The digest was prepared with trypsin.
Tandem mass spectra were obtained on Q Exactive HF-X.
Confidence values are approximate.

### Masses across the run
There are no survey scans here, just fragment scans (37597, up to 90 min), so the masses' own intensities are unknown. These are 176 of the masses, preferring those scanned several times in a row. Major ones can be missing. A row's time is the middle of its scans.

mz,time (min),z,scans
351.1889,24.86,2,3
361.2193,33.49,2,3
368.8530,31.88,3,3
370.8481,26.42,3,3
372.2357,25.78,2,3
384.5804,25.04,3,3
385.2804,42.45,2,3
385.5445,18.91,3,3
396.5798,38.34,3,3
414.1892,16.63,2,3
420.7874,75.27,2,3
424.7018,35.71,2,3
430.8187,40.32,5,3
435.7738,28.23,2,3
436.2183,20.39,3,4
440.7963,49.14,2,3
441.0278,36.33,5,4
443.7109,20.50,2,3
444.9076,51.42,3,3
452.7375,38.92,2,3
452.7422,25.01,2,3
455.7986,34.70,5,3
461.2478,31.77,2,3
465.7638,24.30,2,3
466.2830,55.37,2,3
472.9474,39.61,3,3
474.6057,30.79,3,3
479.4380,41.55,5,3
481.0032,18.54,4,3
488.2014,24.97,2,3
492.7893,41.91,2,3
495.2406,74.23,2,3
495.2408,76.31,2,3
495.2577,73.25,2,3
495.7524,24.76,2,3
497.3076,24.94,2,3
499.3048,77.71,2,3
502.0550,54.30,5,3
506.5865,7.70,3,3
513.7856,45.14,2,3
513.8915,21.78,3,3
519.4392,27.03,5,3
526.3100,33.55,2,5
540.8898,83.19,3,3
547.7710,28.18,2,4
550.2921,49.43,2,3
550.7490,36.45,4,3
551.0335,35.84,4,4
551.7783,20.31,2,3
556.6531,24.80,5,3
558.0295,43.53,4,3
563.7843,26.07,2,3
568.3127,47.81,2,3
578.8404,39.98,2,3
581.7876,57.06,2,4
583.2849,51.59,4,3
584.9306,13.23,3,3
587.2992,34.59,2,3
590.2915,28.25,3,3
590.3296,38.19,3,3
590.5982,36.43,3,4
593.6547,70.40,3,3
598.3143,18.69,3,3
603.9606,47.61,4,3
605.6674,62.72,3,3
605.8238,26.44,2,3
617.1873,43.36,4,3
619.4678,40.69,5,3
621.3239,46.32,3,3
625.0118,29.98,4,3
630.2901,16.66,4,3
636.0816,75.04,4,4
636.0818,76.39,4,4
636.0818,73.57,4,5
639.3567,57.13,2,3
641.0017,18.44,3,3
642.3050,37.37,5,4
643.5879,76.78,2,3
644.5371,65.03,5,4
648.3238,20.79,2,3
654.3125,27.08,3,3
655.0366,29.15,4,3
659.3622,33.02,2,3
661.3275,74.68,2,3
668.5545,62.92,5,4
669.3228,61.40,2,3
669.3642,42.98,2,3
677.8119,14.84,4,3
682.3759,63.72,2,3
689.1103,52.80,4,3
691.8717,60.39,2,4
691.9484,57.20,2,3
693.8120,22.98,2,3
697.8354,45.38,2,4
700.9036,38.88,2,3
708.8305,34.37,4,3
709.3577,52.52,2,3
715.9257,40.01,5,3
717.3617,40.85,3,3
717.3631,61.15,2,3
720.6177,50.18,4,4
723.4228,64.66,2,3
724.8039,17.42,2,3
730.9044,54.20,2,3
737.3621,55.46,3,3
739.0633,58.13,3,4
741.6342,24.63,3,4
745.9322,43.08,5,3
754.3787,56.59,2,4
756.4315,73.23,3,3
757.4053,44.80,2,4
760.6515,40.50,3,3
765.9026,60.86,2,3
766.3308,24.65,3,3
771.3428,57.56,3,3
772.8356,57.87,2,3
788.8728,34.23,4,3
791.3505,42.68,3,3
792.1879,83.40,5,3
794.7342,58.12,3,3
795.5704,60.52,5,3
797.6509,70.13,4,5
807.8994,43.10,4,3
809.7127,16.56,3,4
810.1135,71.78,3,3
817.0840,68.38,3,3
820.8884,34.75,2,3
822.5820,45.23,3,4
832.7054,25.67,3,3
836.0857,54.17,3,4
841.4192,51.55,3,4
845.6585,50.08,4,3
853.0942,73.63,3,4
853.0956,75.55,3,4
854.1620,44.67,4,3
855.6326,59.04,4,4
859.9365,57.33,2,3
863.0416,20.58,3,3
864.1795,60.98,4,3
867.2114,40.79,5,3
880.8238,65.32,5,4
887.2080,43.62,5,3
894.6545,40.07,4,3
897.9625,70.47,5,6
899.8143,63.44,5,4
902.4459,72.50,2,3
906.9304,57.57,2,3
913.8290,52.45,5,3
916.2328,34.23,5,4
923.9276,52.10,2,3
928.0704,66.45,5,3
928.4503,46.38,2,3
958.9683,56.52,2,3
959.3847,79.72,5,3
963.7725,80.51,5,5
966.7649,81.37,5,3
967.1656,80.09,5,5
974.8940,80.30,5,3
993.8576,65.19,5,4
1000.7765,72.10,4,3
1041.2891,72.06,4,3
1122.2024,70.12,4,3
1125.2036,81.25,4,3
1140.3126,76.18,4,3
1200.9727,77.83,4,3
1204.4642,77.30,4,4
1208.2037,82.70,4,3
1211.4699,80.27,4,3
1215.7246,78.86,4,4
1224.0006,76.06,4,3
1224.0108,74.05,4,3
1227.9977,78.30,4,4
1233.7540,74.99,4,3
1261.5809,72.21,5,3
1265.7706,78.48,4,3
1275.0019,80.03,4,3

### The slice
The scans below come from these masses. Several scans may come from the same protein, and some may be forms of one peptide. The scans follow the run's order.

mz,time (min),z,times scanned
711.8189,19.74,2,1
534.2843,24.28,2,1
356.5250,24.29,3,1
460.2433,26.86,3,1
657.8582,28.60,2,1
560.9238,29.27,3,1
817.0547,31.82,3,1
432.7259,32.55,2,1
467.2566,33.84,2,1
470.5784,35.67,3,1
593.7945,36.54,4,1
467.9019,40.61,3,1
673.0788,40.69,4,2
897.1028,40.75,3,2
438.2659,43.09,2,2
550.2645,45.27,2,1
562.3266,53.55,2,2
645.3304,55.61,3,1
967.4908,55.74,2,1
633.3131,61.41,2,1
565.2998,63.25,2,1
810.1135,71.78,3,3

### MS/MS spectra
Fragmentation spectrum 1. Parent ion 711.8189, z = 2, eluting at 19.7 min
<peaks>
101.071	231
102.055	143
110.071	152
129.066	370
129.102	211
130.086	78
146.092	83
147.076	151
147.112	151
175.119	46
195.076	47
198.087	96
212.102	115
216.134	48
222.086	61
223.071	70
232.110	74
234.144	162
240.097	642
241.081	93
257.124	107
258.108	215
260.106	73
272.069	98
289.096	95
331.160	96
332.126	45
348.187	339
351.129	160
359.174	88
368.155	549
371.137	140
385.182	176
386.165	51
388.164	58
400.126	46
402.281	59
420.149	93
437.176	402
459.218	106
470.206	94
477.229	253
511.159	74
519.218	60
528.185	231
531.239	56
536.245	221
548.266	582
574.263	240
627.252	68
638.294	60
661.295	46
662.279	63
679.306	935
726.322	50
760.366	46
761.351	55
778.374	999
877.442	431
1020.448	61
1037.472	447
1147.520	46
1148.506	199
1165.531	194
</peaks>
Fragment matches:
- 778.37: y7+
- 679.31: y6+
- 240.10: b2-H2O+
- 548.27: y5+
- 368.16: b3-H2O+
- 1037.47: y9+
- 877.44: y8+
- 348.19: y3+
- 477.23: y4+
- 574.26: y10-H2O++
- 101.07: immonium Q
- 528.19: b4-H2O+
- 258.11: b2+
- 129.10: y1-H2O+
- 1148.51: y10-NH3+
- 1165.53: y10+
- 234.14: y2+
- 147.11: y1+
- 102.06: a1+
- 257.12: internal QQ
- 459.22: y4-H2O+
- 331.16: y3-NH3+
- 289.10: internal QC(+57.02)
- 241.08: b2-NH3+
- 359.17: internal C(+57.02)VV
- 130.09: y1-NH3+
- 232.11: internal C(+57.02)V-CO
- 260.11: internal C(+57.02)V
- 627.25: b5-H2O+
- 662.28: y6-NH3+
- 1020.45: y9-NH3+
- 638.29: y11-H2O++
- 388.16: internal QC(+57.02)V
- 531.24: y5-NH3+
- 761.35: y7-NH3+
- 386.17: b3+
- 726.32: b6-H2O+
- 216.13: y2-H2O+
- 1147.52: y10-H2O+
- 661.30: y6-H2O+
- 760.37: y7-H2O+
- 332.13: internal MAE
Top candidate: EQQC(+57.02)VVMAENSK
Confidence: almost certain

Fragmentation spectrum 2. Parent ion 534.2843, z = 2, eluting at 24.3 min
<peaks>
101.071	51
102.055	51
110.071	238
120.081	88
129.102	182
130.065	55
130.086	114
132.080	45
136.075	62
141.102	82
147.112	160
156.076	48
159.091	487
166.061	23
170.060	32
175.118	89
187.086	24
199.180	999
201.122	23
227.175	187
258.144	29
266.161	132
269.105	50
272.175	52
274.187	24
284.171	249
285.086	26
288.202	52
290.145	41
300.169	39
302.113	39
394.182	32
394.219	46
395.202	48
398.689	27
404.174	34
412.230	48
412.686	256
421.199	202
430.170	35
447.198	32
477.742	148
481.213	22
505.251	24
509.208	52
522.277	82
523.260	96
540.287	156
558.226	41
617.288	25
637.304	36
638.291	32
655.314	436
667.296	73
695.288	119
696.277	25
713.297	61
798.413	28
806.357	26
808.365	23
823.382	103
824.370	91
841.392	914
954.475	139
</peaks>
Fragment matches:
- 199.18: a2+
- 841.39: y6+
- 159.09: immonium W
- 655.31: y5+
- 412.69: y6-NH3++
- 284.17: y2+
- 110.07: immonium H
- 421.20: y6++
- 227.18: b2+
- 129.10: y1-H2O+
- 147.11: y1+
- 540.29: y4+
- 477.74: y7++
- 954.48: y7+
- 266.16: y2-H2O+
- 130.09: y1-NH3+
- 823.38: y6-H2O+
- 523.26: y4-NH3+
- 824.37: y6-NH3+
- 522.28: y4-H2O+
- 509.21: internal DQQH
- 272.18: internal LW-CO
- 101.07: immonium Q
- 412.23: y3+
- 395.20: y3-NH3+
- 394.22: y3-H2O+
- 558.23: internal WDQQ
- 302.11: internal WD
- 300.17: internal LW
- 637.30: y5-H2O+
- 430.17: internal WDQ
- 394.18: internal QQH
- 638.29: y5-NH3+
Top candidate: LLWDQQHK
Confidence: almost certain

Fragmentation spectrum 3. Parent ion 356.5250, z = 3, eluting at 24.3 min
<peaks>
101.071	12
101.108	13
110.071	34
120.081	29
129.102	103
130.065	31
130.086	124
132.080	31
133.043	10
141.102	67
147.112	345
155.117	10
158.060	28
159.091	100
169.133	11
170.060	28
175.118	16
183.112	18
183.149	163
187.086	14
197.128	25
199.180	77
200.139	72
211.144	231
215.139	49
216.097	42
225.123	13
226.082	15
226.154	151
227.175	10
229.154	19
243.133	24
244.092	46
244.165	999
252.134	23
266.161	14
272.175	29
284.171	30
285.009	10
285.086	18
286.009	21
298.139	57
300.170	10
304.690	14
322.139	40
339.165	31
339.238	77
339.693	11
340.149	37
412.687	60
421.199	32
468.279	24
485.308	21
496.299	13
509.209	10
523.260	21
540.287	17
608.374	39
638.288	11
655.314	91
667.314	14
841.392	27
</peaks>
The same neutral mass as scan 2, in a different charge state and at about the same time. The peaks in common include scan 2's b2+, y1+, y2+, y4+, y5+, y6+ and y6++.
Fragment matches:
- 147.11: y1+
- 130.09: y1-NH3+
- 129.10: y1-H2O+
- 159.09: immonium W
- 655.31: y5+
- 199.18: a2+
- 412.69: y6-NH3++
- 110.07: immonium H
- 421.20: y6++
- 284.17: y2+
- 841.39: y6+
- 523.26: y4-NH3+
- 540.29: y4+
- 266.16: y2-H2O+
- 101.11: immonium K
- 101.07: immonium Q
- 638.29: y5-NH3+
- 509.21: internal DQQH
- 227.18: b2+
Top candidate: LLWDQQHK
Confidence: almost certain

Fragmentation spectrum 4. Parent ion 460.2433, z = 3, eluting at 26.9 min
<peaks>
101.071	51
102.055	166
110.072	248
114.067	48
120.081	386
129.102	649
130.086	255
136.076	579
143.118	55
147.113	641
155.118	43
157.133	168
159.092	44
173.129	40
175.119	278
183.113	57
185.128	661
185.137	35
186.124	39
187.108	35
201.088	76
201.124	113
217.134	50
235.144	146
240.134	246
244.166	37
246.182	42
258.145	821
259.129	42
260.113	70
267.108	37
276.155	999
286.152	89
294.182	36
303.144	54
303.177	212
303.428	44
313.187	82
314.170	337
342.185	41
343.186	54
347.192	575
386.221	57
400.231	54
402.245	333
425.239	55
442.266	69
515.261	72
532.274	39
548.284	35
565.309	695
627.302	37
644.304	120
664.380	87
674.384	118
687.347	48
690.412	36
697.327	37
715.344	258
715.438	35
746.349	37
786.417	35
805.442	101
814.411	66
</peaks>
Fragment matches:
- 565.31: y4+
- 136.08: immonium Y
- 402.25: y3+
- 175.12: y1+
- 715.34: b6+
- 303.18: y2+
- 102.06: immonium E
- 644.30: b5+
- 286.15: y2-NH3+
- 664.38: y5+
- 515.26: b4+
- 814.41: b7+
- 101.07: immonium Q
- 687.35: a6+
- 159.09: immonium W
- 697.33: b6-H2O+
- 786.42: a7+
- 548.28: y4-NH3+
Top candidate: KWEAEAVYVQR
Confidence: almost certain

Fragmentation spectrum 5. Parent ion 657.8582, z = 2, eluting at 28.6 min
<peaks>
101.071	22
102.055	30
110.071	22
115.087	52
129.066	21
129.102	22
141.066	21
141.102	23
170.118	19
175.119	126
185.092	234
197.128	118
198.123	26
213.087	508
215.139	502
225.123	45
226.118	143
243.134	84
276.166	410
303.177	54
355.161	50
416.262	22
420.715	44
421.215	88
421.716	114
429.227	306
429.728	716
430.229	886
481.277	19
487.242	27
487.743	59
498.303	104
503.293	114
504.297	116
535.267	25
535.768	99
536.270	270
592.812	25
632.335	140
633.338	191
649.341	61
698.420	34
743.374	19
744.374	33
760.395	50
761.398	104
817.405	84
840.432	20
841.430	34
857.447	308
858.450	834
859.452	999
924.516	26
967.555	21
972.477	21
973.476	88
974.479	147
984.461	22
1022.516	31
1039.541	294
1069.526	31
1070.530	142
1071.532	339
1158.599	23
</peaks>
Fragment matches:
- 276.17: y2+
- 1039.54: b9+
- 175.12: y1+
- 498.30: b4+
- 817.41: y7+
- 649.34: p-NH3++
- 698.42: b6+
- 1022.52: b9-NH3+
- 102.06: immonium E
- 924.52: b8+
- 1158.60: y10+
- 481.28: b4-NH3+
Top candidate: RLLDSLPEDTR
Confidence: highly likely
Likely interfering peptide: ELPDPQESIQR (2+), giving b2+ 243.13, y2+ 303.18, y3+ 416.26, y4+ 503.29, y5+ 632.34, y6+ 760.40, y7+ 857.45, y8+ 972.48, y9+ 1069.53

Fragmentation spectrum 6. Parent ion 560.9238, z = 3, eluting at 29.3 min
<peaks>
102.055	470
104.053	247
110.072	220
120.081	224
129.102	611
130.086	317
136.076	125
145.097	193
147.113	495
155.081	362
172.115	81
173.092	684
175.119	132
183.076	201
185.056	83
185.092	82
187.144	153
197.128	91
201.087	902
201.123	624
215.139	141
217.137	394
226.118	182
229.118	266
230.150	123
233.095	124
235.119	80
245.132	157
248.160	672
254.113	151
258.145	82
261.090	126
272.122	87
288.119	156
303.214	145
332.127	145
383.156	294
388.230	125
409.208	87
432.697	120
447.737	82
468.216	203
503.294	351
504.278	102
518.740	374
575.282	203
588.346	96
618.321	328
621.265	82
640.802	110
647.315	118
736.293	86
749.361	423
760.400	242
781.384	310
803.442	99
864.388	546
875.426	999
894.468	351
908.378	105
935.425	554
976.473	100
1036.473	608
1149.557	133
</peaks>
Fragment matches:
- 201.09: b2+
- 173.09: a2+
- 129.10: y1-H2O+
- 1036.47: y9+
- 935.43: y8+
- 864.39: y7+
- 147.11: y1+
- 102.06: a1+
- 749.36: y6+
- 217.14: internal ML-CO
- 518.74: y9++
- 503.29: y4+
- 618.32: y5+
- 130.09: y1-NH3+
- 383.16: b4-H2O+
- 104.05: immonium M
- 575.28: y10++
- 468.22: y8++
- 183.08: b2-H2O+
- 245.13: internal ML
- 288.12: internal TAD
- 187.14: internal LT-CO
- 254.11: b3-H2O+
- 303.21: y2+
- 332.13: internal AEM
- 215.14: internal LT
- 1149.56: y10+
- 261.09: internal EM
- 233.10: internal EM-CO
- 432.70: y7++
- 640.80: y11++
- 197.13: internal LT-H2O
- 272.12: b3+
Top candidate: EAAEMLTADMDAERK
Confidence: almost certain
Likely interfering peptide: DLLFRDDTK (2+), giving b2+ 229.12, y2+ 248.16, b6+ 760.40, y6+ 781.38, b7+ 875.43, y7+ 894.47, b8+ 976.47

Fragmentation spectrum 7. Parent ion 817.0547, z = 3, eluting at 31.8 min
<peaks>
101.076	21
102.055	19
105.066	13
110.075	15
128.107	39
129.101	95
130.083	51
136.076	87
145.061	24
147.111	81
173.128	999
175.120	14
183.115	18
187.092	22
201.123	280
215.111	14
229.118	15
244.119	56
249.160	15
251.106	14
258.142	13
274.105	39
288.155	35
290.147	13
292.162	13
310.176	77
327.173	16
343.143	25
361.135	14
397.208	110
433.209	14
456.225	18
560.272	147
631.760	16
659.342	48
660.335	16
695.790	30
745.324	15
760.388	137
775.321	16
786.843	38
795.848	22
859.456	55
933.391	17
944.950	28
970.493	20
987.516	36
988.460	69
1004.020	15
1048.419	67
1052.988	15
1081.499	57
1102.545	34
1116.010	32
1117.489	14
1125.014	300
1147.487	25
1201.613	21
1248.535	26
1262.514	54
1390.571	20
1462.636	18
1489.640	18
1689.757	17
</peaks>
Fragment matches:
- 173.13: a2+
- 1125.01: y20++
- 201.12: b2+
- 560.27: y4+
- 760.39: y6+
- 397.21: y3+
- 129.10: y1-H2O+
- 136.08: immonium Y
- 147.11: y1+
- 310.18: y2+
- 988.46: y17++
- 1081.50: y19++
- 859.46: y7+
- 659.34: y5+
- 274.11: internal SGE
- 786.84: b15-H2O++
- 987.52: y8+
- 288.16: b3+
- 1102.55: y9+
- 1116.01: y20-H2O++
- 944.95: y16++
- 1248.54: b12+
- 145.06: internal SG
- 795.85: b15++
- 1201.61: y10+
- 970.49: y8-NH3+
- 102.06: immonium E
- 183.12: b2-H2O+
- 1462.64: b14+
- 1689.76: b16+
- 1052.99: y18++
- 361.14: internal SGES
Top candidate: SISGESGERTEDVDQVTVYSYK
Confidence: almost certain

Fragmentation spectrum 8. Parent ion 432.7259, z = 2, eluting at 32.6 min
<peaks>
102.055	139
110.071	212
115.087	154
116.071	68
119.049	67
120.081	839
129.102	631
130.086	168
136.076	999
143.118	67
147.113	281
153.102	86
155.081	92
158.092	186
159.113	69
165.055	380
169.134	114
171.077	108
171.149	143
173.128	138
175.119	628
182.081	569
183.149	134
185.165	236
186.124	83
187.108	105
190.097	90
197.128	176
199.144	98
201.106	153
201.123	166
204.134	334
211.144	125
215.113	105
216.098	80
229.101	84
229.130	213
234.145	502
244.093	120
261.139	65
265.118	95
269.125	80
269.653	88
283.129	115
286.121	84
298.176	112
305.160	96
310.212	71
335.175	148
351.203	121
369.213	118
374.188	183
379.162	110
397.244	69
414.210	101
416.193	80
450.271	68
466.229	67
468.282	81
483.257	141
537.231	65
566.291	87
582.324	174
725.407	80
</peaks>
Fragment matches:
- 136.08: immonium Y
- 182.08: y1+
- 197.13: b2+
- 582.32: b6+
- 483.26: internal PLSAN
- 369.21: internal PLSA
- 283.13: y2+
- 169.13: a2+
- 298.18: internal PLS
- 379.16: y3-H2O+
- 265.12: y2-H2O+
- 468.28: b5+
- 310.21: b3+
- 397.24: b4+
- 450.27: b5-H2O+
- 537.23: y5-H2O+
Top candidate: VPLSANTY
Confidence: almost certain

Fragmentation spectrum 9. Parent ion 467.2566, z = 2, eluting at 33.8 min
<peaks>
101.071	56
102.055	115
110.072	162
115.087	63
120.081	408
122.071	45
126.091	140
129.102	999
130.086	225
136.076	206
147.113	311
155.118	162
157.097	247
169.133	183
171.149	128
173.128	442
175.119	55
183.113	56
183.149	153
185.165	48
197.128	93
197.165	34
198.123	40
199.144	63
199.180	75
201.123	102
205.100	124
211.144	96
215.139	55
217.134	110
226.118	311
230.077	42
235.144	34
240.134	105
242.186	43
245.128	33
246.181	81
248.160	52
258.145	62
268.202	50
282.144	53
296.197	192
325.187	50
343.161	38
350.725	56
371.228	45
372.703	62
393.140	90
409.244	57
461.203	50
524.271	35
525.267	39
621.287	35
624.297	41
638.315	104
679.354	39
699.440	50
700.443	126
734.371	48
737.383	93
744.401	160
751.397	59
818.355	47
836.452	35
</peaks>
Fragment matches:
- 129.10: y1-H2O+
- 147.11: y1+
- 130.09: y1-NH3+
- 136.08: immonium Y
- 296.20: b3+
- 155.12: a2+
- 638.32: y5+
- 393.14: internal NDY
- 246.18: y2+
- 751.40: y6+
- 409.24: y3+
- 183.11: b2+
- 268.20: a3+
- 734.37: y6-NH3+
- 525.27: b5+
- 343.16: internal IND
- 621.29: y5-NH3+
- 524.27: y4+
Top candidate: S(-18.01)LINDYVK
Confidence: highly likely

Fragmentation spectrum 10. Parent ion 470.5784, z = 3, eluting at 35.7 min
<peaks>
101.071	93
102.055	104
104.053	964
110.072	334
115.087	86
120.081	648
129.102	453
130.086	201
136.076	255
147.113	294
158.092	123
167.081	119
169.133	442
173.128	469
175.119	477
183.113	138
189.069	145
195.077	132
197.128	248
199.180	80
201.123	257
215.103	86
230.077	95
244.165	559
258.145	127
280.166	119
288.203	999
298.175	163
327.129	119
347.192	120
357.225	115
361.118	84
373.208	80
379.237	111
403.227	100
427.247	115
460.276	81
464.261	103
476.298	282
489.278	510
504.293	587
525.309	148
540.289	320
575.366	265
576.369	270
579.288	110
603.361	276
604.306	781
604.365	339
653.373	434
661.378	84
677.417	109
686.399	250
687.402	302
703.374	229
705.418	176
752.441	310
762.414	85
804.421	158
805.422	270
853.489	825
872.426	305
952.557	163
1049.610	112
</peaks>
Fragment matches:
- 288.20: y2+
- 104.05: immonium M
- 853.49: y7+
- 175.12: y1+
- 653.37: y5+
- 110.07: immonium H
- 540.29: y4+
- 752.44: y6+
- 952.56: y8+
- 298.18: internal PVT
- 525.31: y9++
- 189.07: b2+
- 158.09: y1-NH3+
- 280.17: internal PVT-H2O
- 327.13: internal GGDP
- 427.25: y7++
- 1049.61: y9+
- 403.23: y3+
- 230.08: internal GGD
- 361.12: b4+
Top candidate: MGGDPVTVIHDIR
Confidence: almost certain

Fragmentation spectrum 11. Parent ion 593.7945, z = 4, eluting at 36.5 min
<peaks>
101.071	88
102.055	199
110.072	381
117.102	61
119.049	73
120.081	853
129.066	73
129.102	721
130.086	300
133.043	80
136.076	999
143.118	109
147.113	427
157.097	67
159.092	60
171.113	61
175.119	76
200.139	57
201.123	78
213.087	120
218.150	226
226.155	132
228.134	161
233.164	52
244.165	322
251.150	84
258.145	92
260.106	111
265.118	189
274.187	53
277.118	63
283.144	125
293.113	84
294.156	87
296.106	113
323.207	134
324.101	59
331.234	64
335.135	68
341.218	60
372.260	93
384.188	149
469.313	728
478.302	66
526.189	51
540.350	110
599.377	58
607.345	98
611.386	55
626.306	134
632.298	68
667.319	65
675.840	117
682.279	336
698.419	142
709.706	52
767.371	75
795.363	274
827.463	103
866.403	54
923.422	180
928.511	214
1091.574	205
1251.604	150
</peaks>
Fragment matches:
- 136.08: immonium Y
- 469.31: y4+
- 129.10: a2+
- 147.11: y1+
- 110.07: immonium H
- 682.28: b7+
- 130.09: y1-NH3+
- 795.36: b8+
- 928.51: y9+
- 1091.57: y10+
- 102.06: immonium E
- 265.12: internal YT
- 923.42: b10+
- 228.13: internal AGV
- 1251.60: y11+
- 698.42: y7+
- 323.21: internal PPK
- 626.31: y11++
- 226.16: internal PK
- 675.84: y12++
- 296.11: internal C(+57.02)Y-CO
- 260.11: internal VC(+57.02)
- 540.35: y5+
- 143.12: internal GL-CO
- 827.46: y8+
- 372.26: y3+
- 101.07: internal AG-CO
- 294.16: b3+
- 133.04: immonium C(cam)
- 767.37: a8+
- 129.07: internal AG
- 632.30: b13-H2O++
- 157.10: b2+
- 171.11: internal GL
- 341.22: internal LAGV
- 324.10: internal C(+57.02)Y
- 611.39: y6+
- 866.40: b9+
Top candidate: GVHN(+0.98)SEGLAGVVC(+57.02)YTESAAPPKK
Confidence: highly likely

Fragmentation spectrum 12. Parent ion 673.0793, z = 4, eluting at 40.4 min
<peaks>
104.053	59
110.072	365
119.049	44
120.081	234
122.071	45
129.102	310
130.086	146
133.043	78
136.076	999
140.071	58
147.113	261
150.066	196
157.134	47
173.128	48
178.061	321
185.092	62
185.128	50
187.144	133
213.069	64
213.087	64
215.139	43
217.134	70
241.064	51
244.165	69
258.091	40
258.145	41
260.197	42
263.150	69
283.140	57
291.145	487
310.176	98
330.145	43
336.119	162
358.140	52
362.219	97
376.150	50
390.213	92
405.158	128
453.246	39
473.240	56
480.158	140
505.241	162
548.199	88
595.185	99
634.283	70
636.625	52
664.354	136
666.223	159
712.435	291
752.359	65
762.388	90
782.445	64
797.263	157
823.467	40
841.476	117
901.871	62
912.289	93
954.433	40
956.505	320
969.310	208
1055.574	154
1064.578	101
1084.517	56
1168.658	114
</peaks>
Fragment matches:
- 136.08: immonium Y
- 110.07: immonium H
- 129.10: y1-H2O+
- 147.11: y1+
- 120.08: immonium F
- 130.09: y1-NH3+
- 405.16: b3+
- 1064.58: y9+
- 310.18: y2+
- 762.39: y20+++
- 133.04: a1+
- 782.45: y6+
- 283.14: internal PAN
- 473.24: y3+
- 636.63: b17+++
- 954.43: b17++
- 258.09: b2+
Top candidate: C(+57.02)PFPSRPDNGFVNHPANPVLYYK
Confidence: highly likely

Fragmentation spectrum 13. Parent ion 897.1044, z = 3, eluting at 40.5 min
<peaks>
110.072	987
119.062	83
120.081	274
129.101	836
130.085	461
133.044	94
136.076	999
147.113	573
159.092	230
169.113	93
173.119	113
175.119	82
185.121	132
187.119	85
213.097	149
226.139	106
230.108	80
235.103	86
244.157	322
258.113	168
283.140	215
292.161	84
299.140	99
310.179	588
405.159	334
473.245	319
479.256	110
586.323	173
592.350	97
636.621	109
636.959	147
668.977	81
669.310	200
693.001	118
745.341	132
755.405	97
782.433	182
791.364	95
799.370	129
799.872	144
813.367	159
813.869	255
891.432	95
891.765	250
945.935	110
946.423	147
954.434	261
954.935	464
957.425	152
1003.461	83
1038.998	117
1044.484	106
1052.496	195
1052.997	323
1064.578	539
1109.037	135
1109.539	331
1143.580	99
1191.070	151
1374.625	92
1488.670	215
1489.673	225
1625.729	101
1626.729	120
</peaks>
The same neutral mass as scan 12, in a different charge state and at about the same time. The peaks in common include scan 12's b3+, b17++, y1+, y2+ and y9+.
Fragment matches:
- 136.08: immonium Y
- 110.07: immonium H
- 129.10: y1-H2O+
- 310.18: y2+
- 147.11: y1+
- 1064.58: y9+
- 954.94: b17++ isotope
- 130.09: y1-NH3+
- 405.16: b3+
- 1109.54: b20++ isotope
- 1053.00: b19++ isotope
- 120.08: immonium F
- 954.43: b17++
- 813.87: b14++ isotope
- 891.77: p-NH3+++ isotope
- 1489.67: b13+ isotope
- 283.14: internal PAN
- 1488.67: b13+
- 1052.50: b19++
- 586.32: y4+
- 813.37: b14++
- 957.43: b8+
- 1109.04: b20++
- 745.34: b6+
- 1626.73: b14+ isotope
- 1625.73: b14+
- 592.35: internal PANPVL
- 891.43: p-NH3+++
- 133.04: a1+
- 1374.63: b12+
Top candidate: C(+57.02)PFPSRPDNGFVNHPANPVLYYK
Confidence: almost certain

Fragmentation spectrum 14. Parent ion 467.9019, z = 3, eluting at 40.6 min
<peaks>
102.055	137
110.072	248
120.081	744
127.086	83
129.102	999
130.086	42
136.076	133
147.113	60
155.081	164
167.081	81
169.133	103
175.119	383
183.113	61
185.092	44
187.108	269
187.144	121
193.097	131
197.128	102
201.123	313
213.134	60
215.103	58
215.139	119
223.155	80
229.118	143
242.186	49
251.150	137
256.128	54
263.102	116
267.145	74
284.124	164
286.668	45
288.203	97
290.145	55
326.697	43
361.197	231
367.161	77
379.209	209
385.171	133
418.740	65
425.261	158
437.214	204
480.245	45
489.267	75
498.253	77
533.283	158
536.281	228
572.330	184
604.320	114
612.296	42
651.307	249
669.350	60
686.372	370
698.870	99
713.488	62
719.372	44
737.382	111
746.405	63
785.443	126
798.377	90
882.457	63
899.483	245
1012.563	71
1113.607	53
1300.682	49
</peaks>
Fragment matches:
- 120.08: immonium F
- 175.12: y1+
- 651.31: y5+
- 110.07: immonium H
- 361.20: b3-H2O+
- 536.28: y4+
- 379.21: b3+
- 437.21: y3+
- 533.28: b5+
- 251.15: b2+
- 604.32: b6+
- 798.38: y6+
- 223.16: a2+
- 267.15: b5++
- 290.15: y2+
Top candidate: HIQPGAFDVFDR
Confidence: almost certain
Likely interfering peptide: VELKPGETLNVNFHLR (4+), giving b2+ 229.12, y2+ 288.20, y3+ 425.26, y4+ 572.33, y5+ 686.37, y6+ 785.44, y7+ 899.48, y8+ 1012.56

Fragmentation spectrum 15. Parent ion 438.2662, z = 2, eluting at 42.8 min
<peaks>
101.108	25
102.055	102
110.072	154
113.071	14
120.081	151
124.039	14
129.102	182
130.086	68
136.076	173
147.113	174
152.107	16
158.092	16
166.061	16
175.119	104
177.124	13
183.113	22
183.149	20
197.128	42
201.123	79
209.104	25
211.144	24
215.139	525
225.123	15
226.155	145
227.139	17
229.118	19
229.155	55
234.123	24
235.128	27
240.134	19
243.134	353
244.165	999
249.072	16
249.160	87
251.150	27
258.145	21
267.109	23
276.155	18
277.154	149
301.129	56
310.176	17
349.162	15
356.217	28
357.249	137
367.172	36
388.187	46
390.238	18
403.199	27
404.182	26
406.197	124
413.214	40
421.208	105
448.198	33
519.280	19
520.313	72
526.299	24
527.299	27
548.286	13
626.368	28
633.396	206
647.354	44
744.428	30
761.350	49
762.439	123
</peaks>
Fragment matches:
- 244.17: y2+
- 215.14: a2+
- 243.13: b2+
- 633.40: y5+
- 129.10: y1-H2O+
- 147.11: y1+
- 136.08: immonium Y
- 277.15: internal LY
- 226.16: y2-H2O+
- 357.25: y3+
- 406.20: internal ELY
- 762.44: y6+
- 102.06: immonium E
- 249.16: internal LY-CO
- 520.31: y4+
- 130.09: y1-NH3+
- 388.19: internal ELY-H2O
- 744.43: y6-H2O+
- 356.22: b3+
- 101.11: immonium K
- 211.14: internal LP
- 183.15: internal LP-CO
- 519.28: b4+
- 390.24: internal LYL
- 227.14: y2-NH3+
- 225.12: b2-H2O+
Top candidate: LELYLPK
Confidence: almost certain

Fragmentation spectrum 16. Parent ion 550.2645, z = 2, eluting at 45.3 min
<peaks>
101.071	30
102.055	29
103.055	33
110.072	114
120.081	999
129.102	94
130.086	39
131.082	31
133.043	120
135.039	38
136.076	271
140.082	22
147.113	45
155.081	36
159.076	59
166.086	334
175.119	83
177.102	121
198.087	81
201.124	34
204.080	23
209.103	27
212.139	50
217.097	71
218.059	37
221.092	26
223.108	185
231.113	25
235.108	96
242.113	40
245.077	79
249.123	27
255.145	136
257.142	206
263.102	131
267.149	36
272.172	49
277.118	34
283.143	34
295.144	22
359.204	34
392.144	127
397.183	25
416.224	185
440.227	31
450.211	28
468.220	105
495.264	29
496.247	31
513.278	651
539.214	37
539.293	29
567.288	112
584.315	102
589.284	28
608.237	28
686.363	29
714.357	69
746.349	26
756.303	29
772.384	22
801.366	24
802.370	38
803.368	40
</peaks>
Fragment matches:
- 120.08: immonium F
- 166.09: y1+
- 136.08: immonium Y
- 223.11: y2+
- 110.07: immonium H
- 567.29: b6+
- 468.22: b5+
- 714.36: b7+
- 159.08: b2+
- 242.11: b3-H2O+
- 440.23: a5+
- 131.08: a2+
- 686.36: a7+
- 539.29: a6+
- 450.21: b5-H2O+
- 209.10: internal HA
- 221.09: internal YG
- 397.18: b4+
Top candidate: GTTHAVFYGF
Confidence: almost certain

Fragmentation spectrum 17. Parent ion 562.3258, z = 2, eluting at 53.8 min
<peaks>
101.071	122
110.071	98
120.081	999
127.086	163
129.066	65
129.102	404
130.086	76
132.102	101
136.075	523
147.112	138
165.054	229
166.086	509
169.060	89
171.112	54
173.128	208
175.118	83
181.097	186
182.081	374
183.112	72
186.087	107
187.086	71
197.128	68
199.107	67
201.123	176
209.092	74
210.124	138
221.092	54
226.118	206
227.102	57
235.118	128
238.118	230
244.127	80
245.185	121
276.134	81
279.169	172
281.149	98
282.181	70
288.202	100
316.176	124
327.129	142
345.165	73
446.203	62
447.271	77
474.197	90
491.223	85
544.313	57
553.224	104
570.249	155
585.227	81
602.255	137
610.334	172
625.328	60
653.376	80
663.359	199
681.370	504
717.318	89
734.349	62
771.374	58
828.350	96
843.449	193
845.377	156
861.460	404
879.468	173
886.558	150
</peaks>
Fragment matches:
- 136.08: immonium Y
- 681.37: b6+
- 861.46: b8-H2O+
- 663.36: b6-H2O+
- 879.47: b8+
- 610.33: b5+
- 235.12: b2+
- 316.18: b3-H2O+
- 245.19: y2+
- 132.10: y1+
- 110.07: immonium H
- 653.38: a6+
- 447.27: b4+
- 544.31: internal PVLYA
Top candidate: HPVLYAPTIL
Confidence: almost certain

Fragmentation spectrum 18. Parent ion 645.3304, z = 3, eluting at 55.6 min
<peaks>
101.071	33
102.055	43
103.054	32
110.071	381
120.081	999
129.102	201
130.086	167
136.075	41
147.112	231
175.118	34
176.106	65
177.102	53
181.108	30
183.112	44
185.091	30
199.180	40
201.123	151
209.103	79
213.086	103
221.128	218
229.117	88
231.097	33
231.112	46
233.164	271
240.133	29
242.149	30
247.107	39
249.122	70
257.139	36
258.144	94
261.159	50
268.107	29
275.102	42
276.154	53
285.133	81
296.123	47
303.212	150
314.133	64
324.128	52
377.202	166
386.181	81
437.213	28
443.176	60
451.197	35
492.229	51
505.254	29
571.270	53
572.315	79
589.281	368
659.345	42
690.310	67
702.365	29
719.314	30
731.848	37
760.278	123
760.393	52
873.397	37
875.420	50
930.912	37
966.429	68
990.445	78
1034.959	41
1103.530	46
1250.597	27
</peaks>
Fragment matches:
- 120.08: immonium F
- 201.12: a2+
- 303.21: y2+
- 229.12: b2+
- 572.32: y5+
- 990.45: y9+
- 760.39: y7+
- 875.42: y8+
- 1103.53: y10+
- 102.06: a1+
- 659.35: y6+
- 731.85: y13-NH3++
- 175.12: y1+
- 101.07: immonium Q
- 1250.60: y11+
Top candidate: EVLLQTFLDDTSPGDKR
Confidence: almost certain

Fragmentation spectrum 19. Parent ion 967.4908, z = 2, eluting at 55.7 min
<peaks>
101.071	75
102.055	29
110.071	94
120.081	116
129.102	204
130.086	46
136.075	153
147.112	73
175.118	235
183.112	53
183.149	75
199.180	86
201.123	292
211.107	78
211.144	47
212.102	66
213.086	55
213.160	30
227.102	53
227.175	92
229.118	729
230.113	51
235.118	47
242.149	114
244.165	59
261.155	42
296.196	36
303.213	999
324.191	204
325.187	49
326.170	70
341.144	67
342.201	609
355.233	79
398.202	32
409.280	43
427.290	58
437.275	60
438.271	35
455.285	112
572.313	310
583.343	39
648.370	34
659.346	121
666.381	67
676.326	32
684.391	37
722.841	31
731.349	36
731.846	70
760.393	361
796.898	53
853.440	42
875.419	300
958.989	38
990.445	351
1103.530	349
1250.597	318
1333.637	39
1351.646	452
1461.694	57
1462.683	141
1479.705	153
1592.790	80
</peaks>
The same neutral mass as scan 18, at another charge and at about the same time. Shared peaks include scan 18's y2+, y5+, y6+, y7+, y8+, y9+, y10+ and y11+.
Fragment matches:
- 303.21: y2+
- 229.12: b2+
- 342.20: b3+
- 1351.65: y12+
- 760.39: y7+
- 990.45: y9+
- 1103.53: y10+
- 1250.60: y11+
- 572.31: y5+
- 875.42: y8+
- 201.12: a2+
- 175.12: y1+
- 324.19: b3-H2O+
- 1479.71: y13+
- 1462.68: y13-NH3+
- 659.35: y6+
- 120.08: immonium F
- 242.15: internal LQ
- 455.29: b4+
- 227.18: internal LL
- 199.18: internal LL-CO
- 1592.79: y14+
- 355.23: internal LLQ
- 211.11: b2-H2O+
- 101.07: immonium Q
- 731.85: y13-NH3++
- 666.38: b6-H2O+
- 212.10: internal QT-H2O
- 437.28: b4-H2O+
- 427.29: a4+
- 1461.69: y13-H2O+
- 796.90: y14++
- 230.11: internal QT
- 853.44: y15++
- 1333.64: y12-H2O+
- 583.34: b5+
- 958.99: p-NH3++
- 684.39: b6+
- 731.35: y13-H2O++
- 398.20: internal PGDK
- 676.33: y12++
- 213.16: internal VL
- 102.06: a1+
Top candidate: EVLLQTFLDDTSPGDKR
Confidence: highly likely

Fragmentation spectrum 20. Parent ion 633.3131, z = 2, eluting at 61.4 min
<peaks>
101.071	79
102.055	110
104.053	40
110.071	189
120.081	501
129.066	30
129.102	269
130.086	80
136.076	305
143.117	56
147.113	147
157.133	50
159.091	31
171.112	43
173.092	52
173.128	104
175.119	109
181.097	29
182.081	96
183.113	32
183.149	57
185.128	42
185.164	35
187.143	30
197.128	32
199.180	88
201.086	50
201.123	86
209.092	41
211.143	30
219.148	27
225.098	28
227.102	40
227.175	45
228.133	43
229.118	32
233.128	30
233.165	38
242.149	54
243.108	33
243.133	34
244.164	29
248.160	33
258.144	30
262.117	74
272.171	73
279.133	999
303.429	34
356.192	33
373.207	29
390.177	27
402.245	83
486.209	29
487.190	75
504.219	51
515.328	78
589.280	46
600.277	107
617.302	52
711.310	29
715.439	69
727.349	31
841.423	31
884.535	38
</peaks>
Fragment matches:
- 279.13: y2+
- 120.08: immonium F
- 136.08: immonium Y
- 102.06: immonium E
- 600.28: b5-NH3+
- 182.08: y1+
- 101.07: a1+
- 487.19: b4-NH3+
- 262.12: internal NF
- 242.15: internal LQ
- 617.30: b5+
- 504.22: b4+
- 228.13: internal NL
- 209.09: internal EP-H2O
- 227.10: internal EP
- 243.13: internal LE
- 243.11: b2+
- 356.19: internal NLQ
- 727.35: b6-H2O+
- 841.42: b7-NH3+
- 486.21: b4-H2O+
- 225.10: b2-H2O+
- 390.18: b3+
Top candidate: QNFNLQLEPY
Confidence: almost certain

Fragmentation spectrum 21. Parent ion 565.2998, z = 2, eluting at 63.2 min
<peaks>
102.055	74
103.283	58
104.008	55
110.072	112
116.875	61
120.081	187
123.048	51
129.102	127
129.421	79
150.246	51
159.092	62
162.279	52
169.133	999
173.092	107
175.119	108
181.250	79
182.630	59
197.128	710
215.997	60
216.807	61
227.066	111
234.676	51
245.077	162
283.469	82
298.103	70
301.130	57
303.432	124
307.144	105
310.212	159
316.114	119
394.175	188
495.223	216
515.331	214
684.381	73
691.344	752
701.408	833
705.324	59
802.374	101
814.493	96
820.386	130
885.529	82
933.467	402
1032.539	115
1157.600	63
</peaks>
Fragment matches:
- 169.13: a2+
- 691.34: y6+
- 197.13: b2+
- 933.47: y8+
- 495.22: y4+
- 394.18: y3+
- 310.21: b3+
- 820.39: y7+
- 129.10: y1-H2O+
- 1032.54: y9+
- 307.14: y2+
- 802.37: y7-H2O+
- 102.06: immonium E
Top candidate: PVLEPVTSC(+57.02)K
Confidence: almost certain

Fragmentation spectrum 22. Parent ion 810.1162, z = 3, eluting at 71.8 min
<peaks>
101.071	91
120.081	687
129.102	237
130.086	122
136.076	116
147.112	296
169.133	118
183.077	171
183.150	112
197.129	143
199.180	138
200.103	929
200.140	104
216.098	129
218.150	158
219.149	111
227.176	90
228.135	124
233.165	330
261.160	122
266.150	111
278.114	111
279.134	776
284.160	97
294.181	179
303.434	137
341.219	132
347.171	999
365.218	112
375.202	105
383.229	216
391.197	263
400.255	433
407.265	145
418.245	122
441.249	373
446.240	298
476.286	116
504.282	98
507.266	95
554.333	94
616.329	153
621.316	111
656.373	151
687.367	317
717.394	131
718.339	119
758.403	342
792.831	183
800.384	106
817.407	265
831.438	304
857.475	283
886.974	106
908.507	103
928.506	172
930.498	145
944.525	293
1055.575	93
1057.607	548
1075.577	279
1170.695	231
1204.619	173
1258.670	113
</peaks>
Fragment matches:
- 120.08: immonium F
- 1057.61: y8+
- 441.25: y3+
- 233.17: a2+
- 831.44: y6+
- 147.11: y1+
- 944.53: y7+
- 817.41: b7+
- 391.20: internal LNY
- 129.10: y1-H2O+
- 1170.70: y9+
- 294.18: y2+
- 930.50: b8+
- 341.22: internal NLI
- 717.39: y5+
- 261.16: b2+
- 130.09: y1-NH3+
- 718.34: b6+
- 136.08: immonium Y
- 1258.67: b11+
- 800.38: b7-NH3+
- 375.20: b3+
- 504.28: internal LLNY
- 554.33: y4+
Top candidate: LFNDLDVLTNLILLNYIFFK
Confidence: highly likely

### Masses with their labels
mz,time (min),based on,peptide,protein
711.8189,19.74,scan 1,EQQC(+57.02)VVMAENSK,-
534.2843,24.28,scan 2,LLWDQQHK,-
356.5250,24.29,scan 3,LLWDQQHK,-
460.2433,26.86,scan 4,KWEAEAVYVQR,-
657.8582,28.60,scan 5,RLLDSLPEDTR,-
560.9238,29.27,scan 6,EAAEMLTADMDAERK,-
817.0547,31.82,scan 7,SISGESGERTEDVDQVTVYSYK,-
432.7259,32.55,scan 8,VPLSANTY,-
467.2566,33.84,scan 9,S(-18.01)LINDYVK,-
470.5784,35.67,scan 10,MGGDPVTVIHDIR,-
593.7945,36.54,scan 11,GVHN(+0.98)SEGLAGVVC(+57.02)YTESAAPPKK,-
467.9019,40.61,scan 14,HIQPGAFDVFDR,-
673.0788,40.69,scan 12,C(+57.02)PFPSRPDNGFVNHPANPVLYYK,-
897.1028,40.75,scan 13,C(+57.02)PFPSRPDNGFVNHPANPVLYYK,-
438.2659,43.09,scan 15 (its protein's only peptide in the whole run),LELYLPK,SERPINA5 (rests on one peptide)
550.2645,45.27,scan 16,GTTHAVFYGF,-
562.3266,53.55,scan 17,HPVLYAPTIL,-
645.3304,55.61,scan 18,EVLLQTFLDDTSPGDKR,-
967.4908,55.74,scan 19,EVLLQTFLDDTSPGDKR,-
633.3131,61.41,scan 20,QNFNLQLEPY,-
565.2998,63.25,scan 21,PVLEPVTSC(+57.02)K,-
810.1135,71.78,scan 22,LFNDLDVLTNLILLNYIFFK,-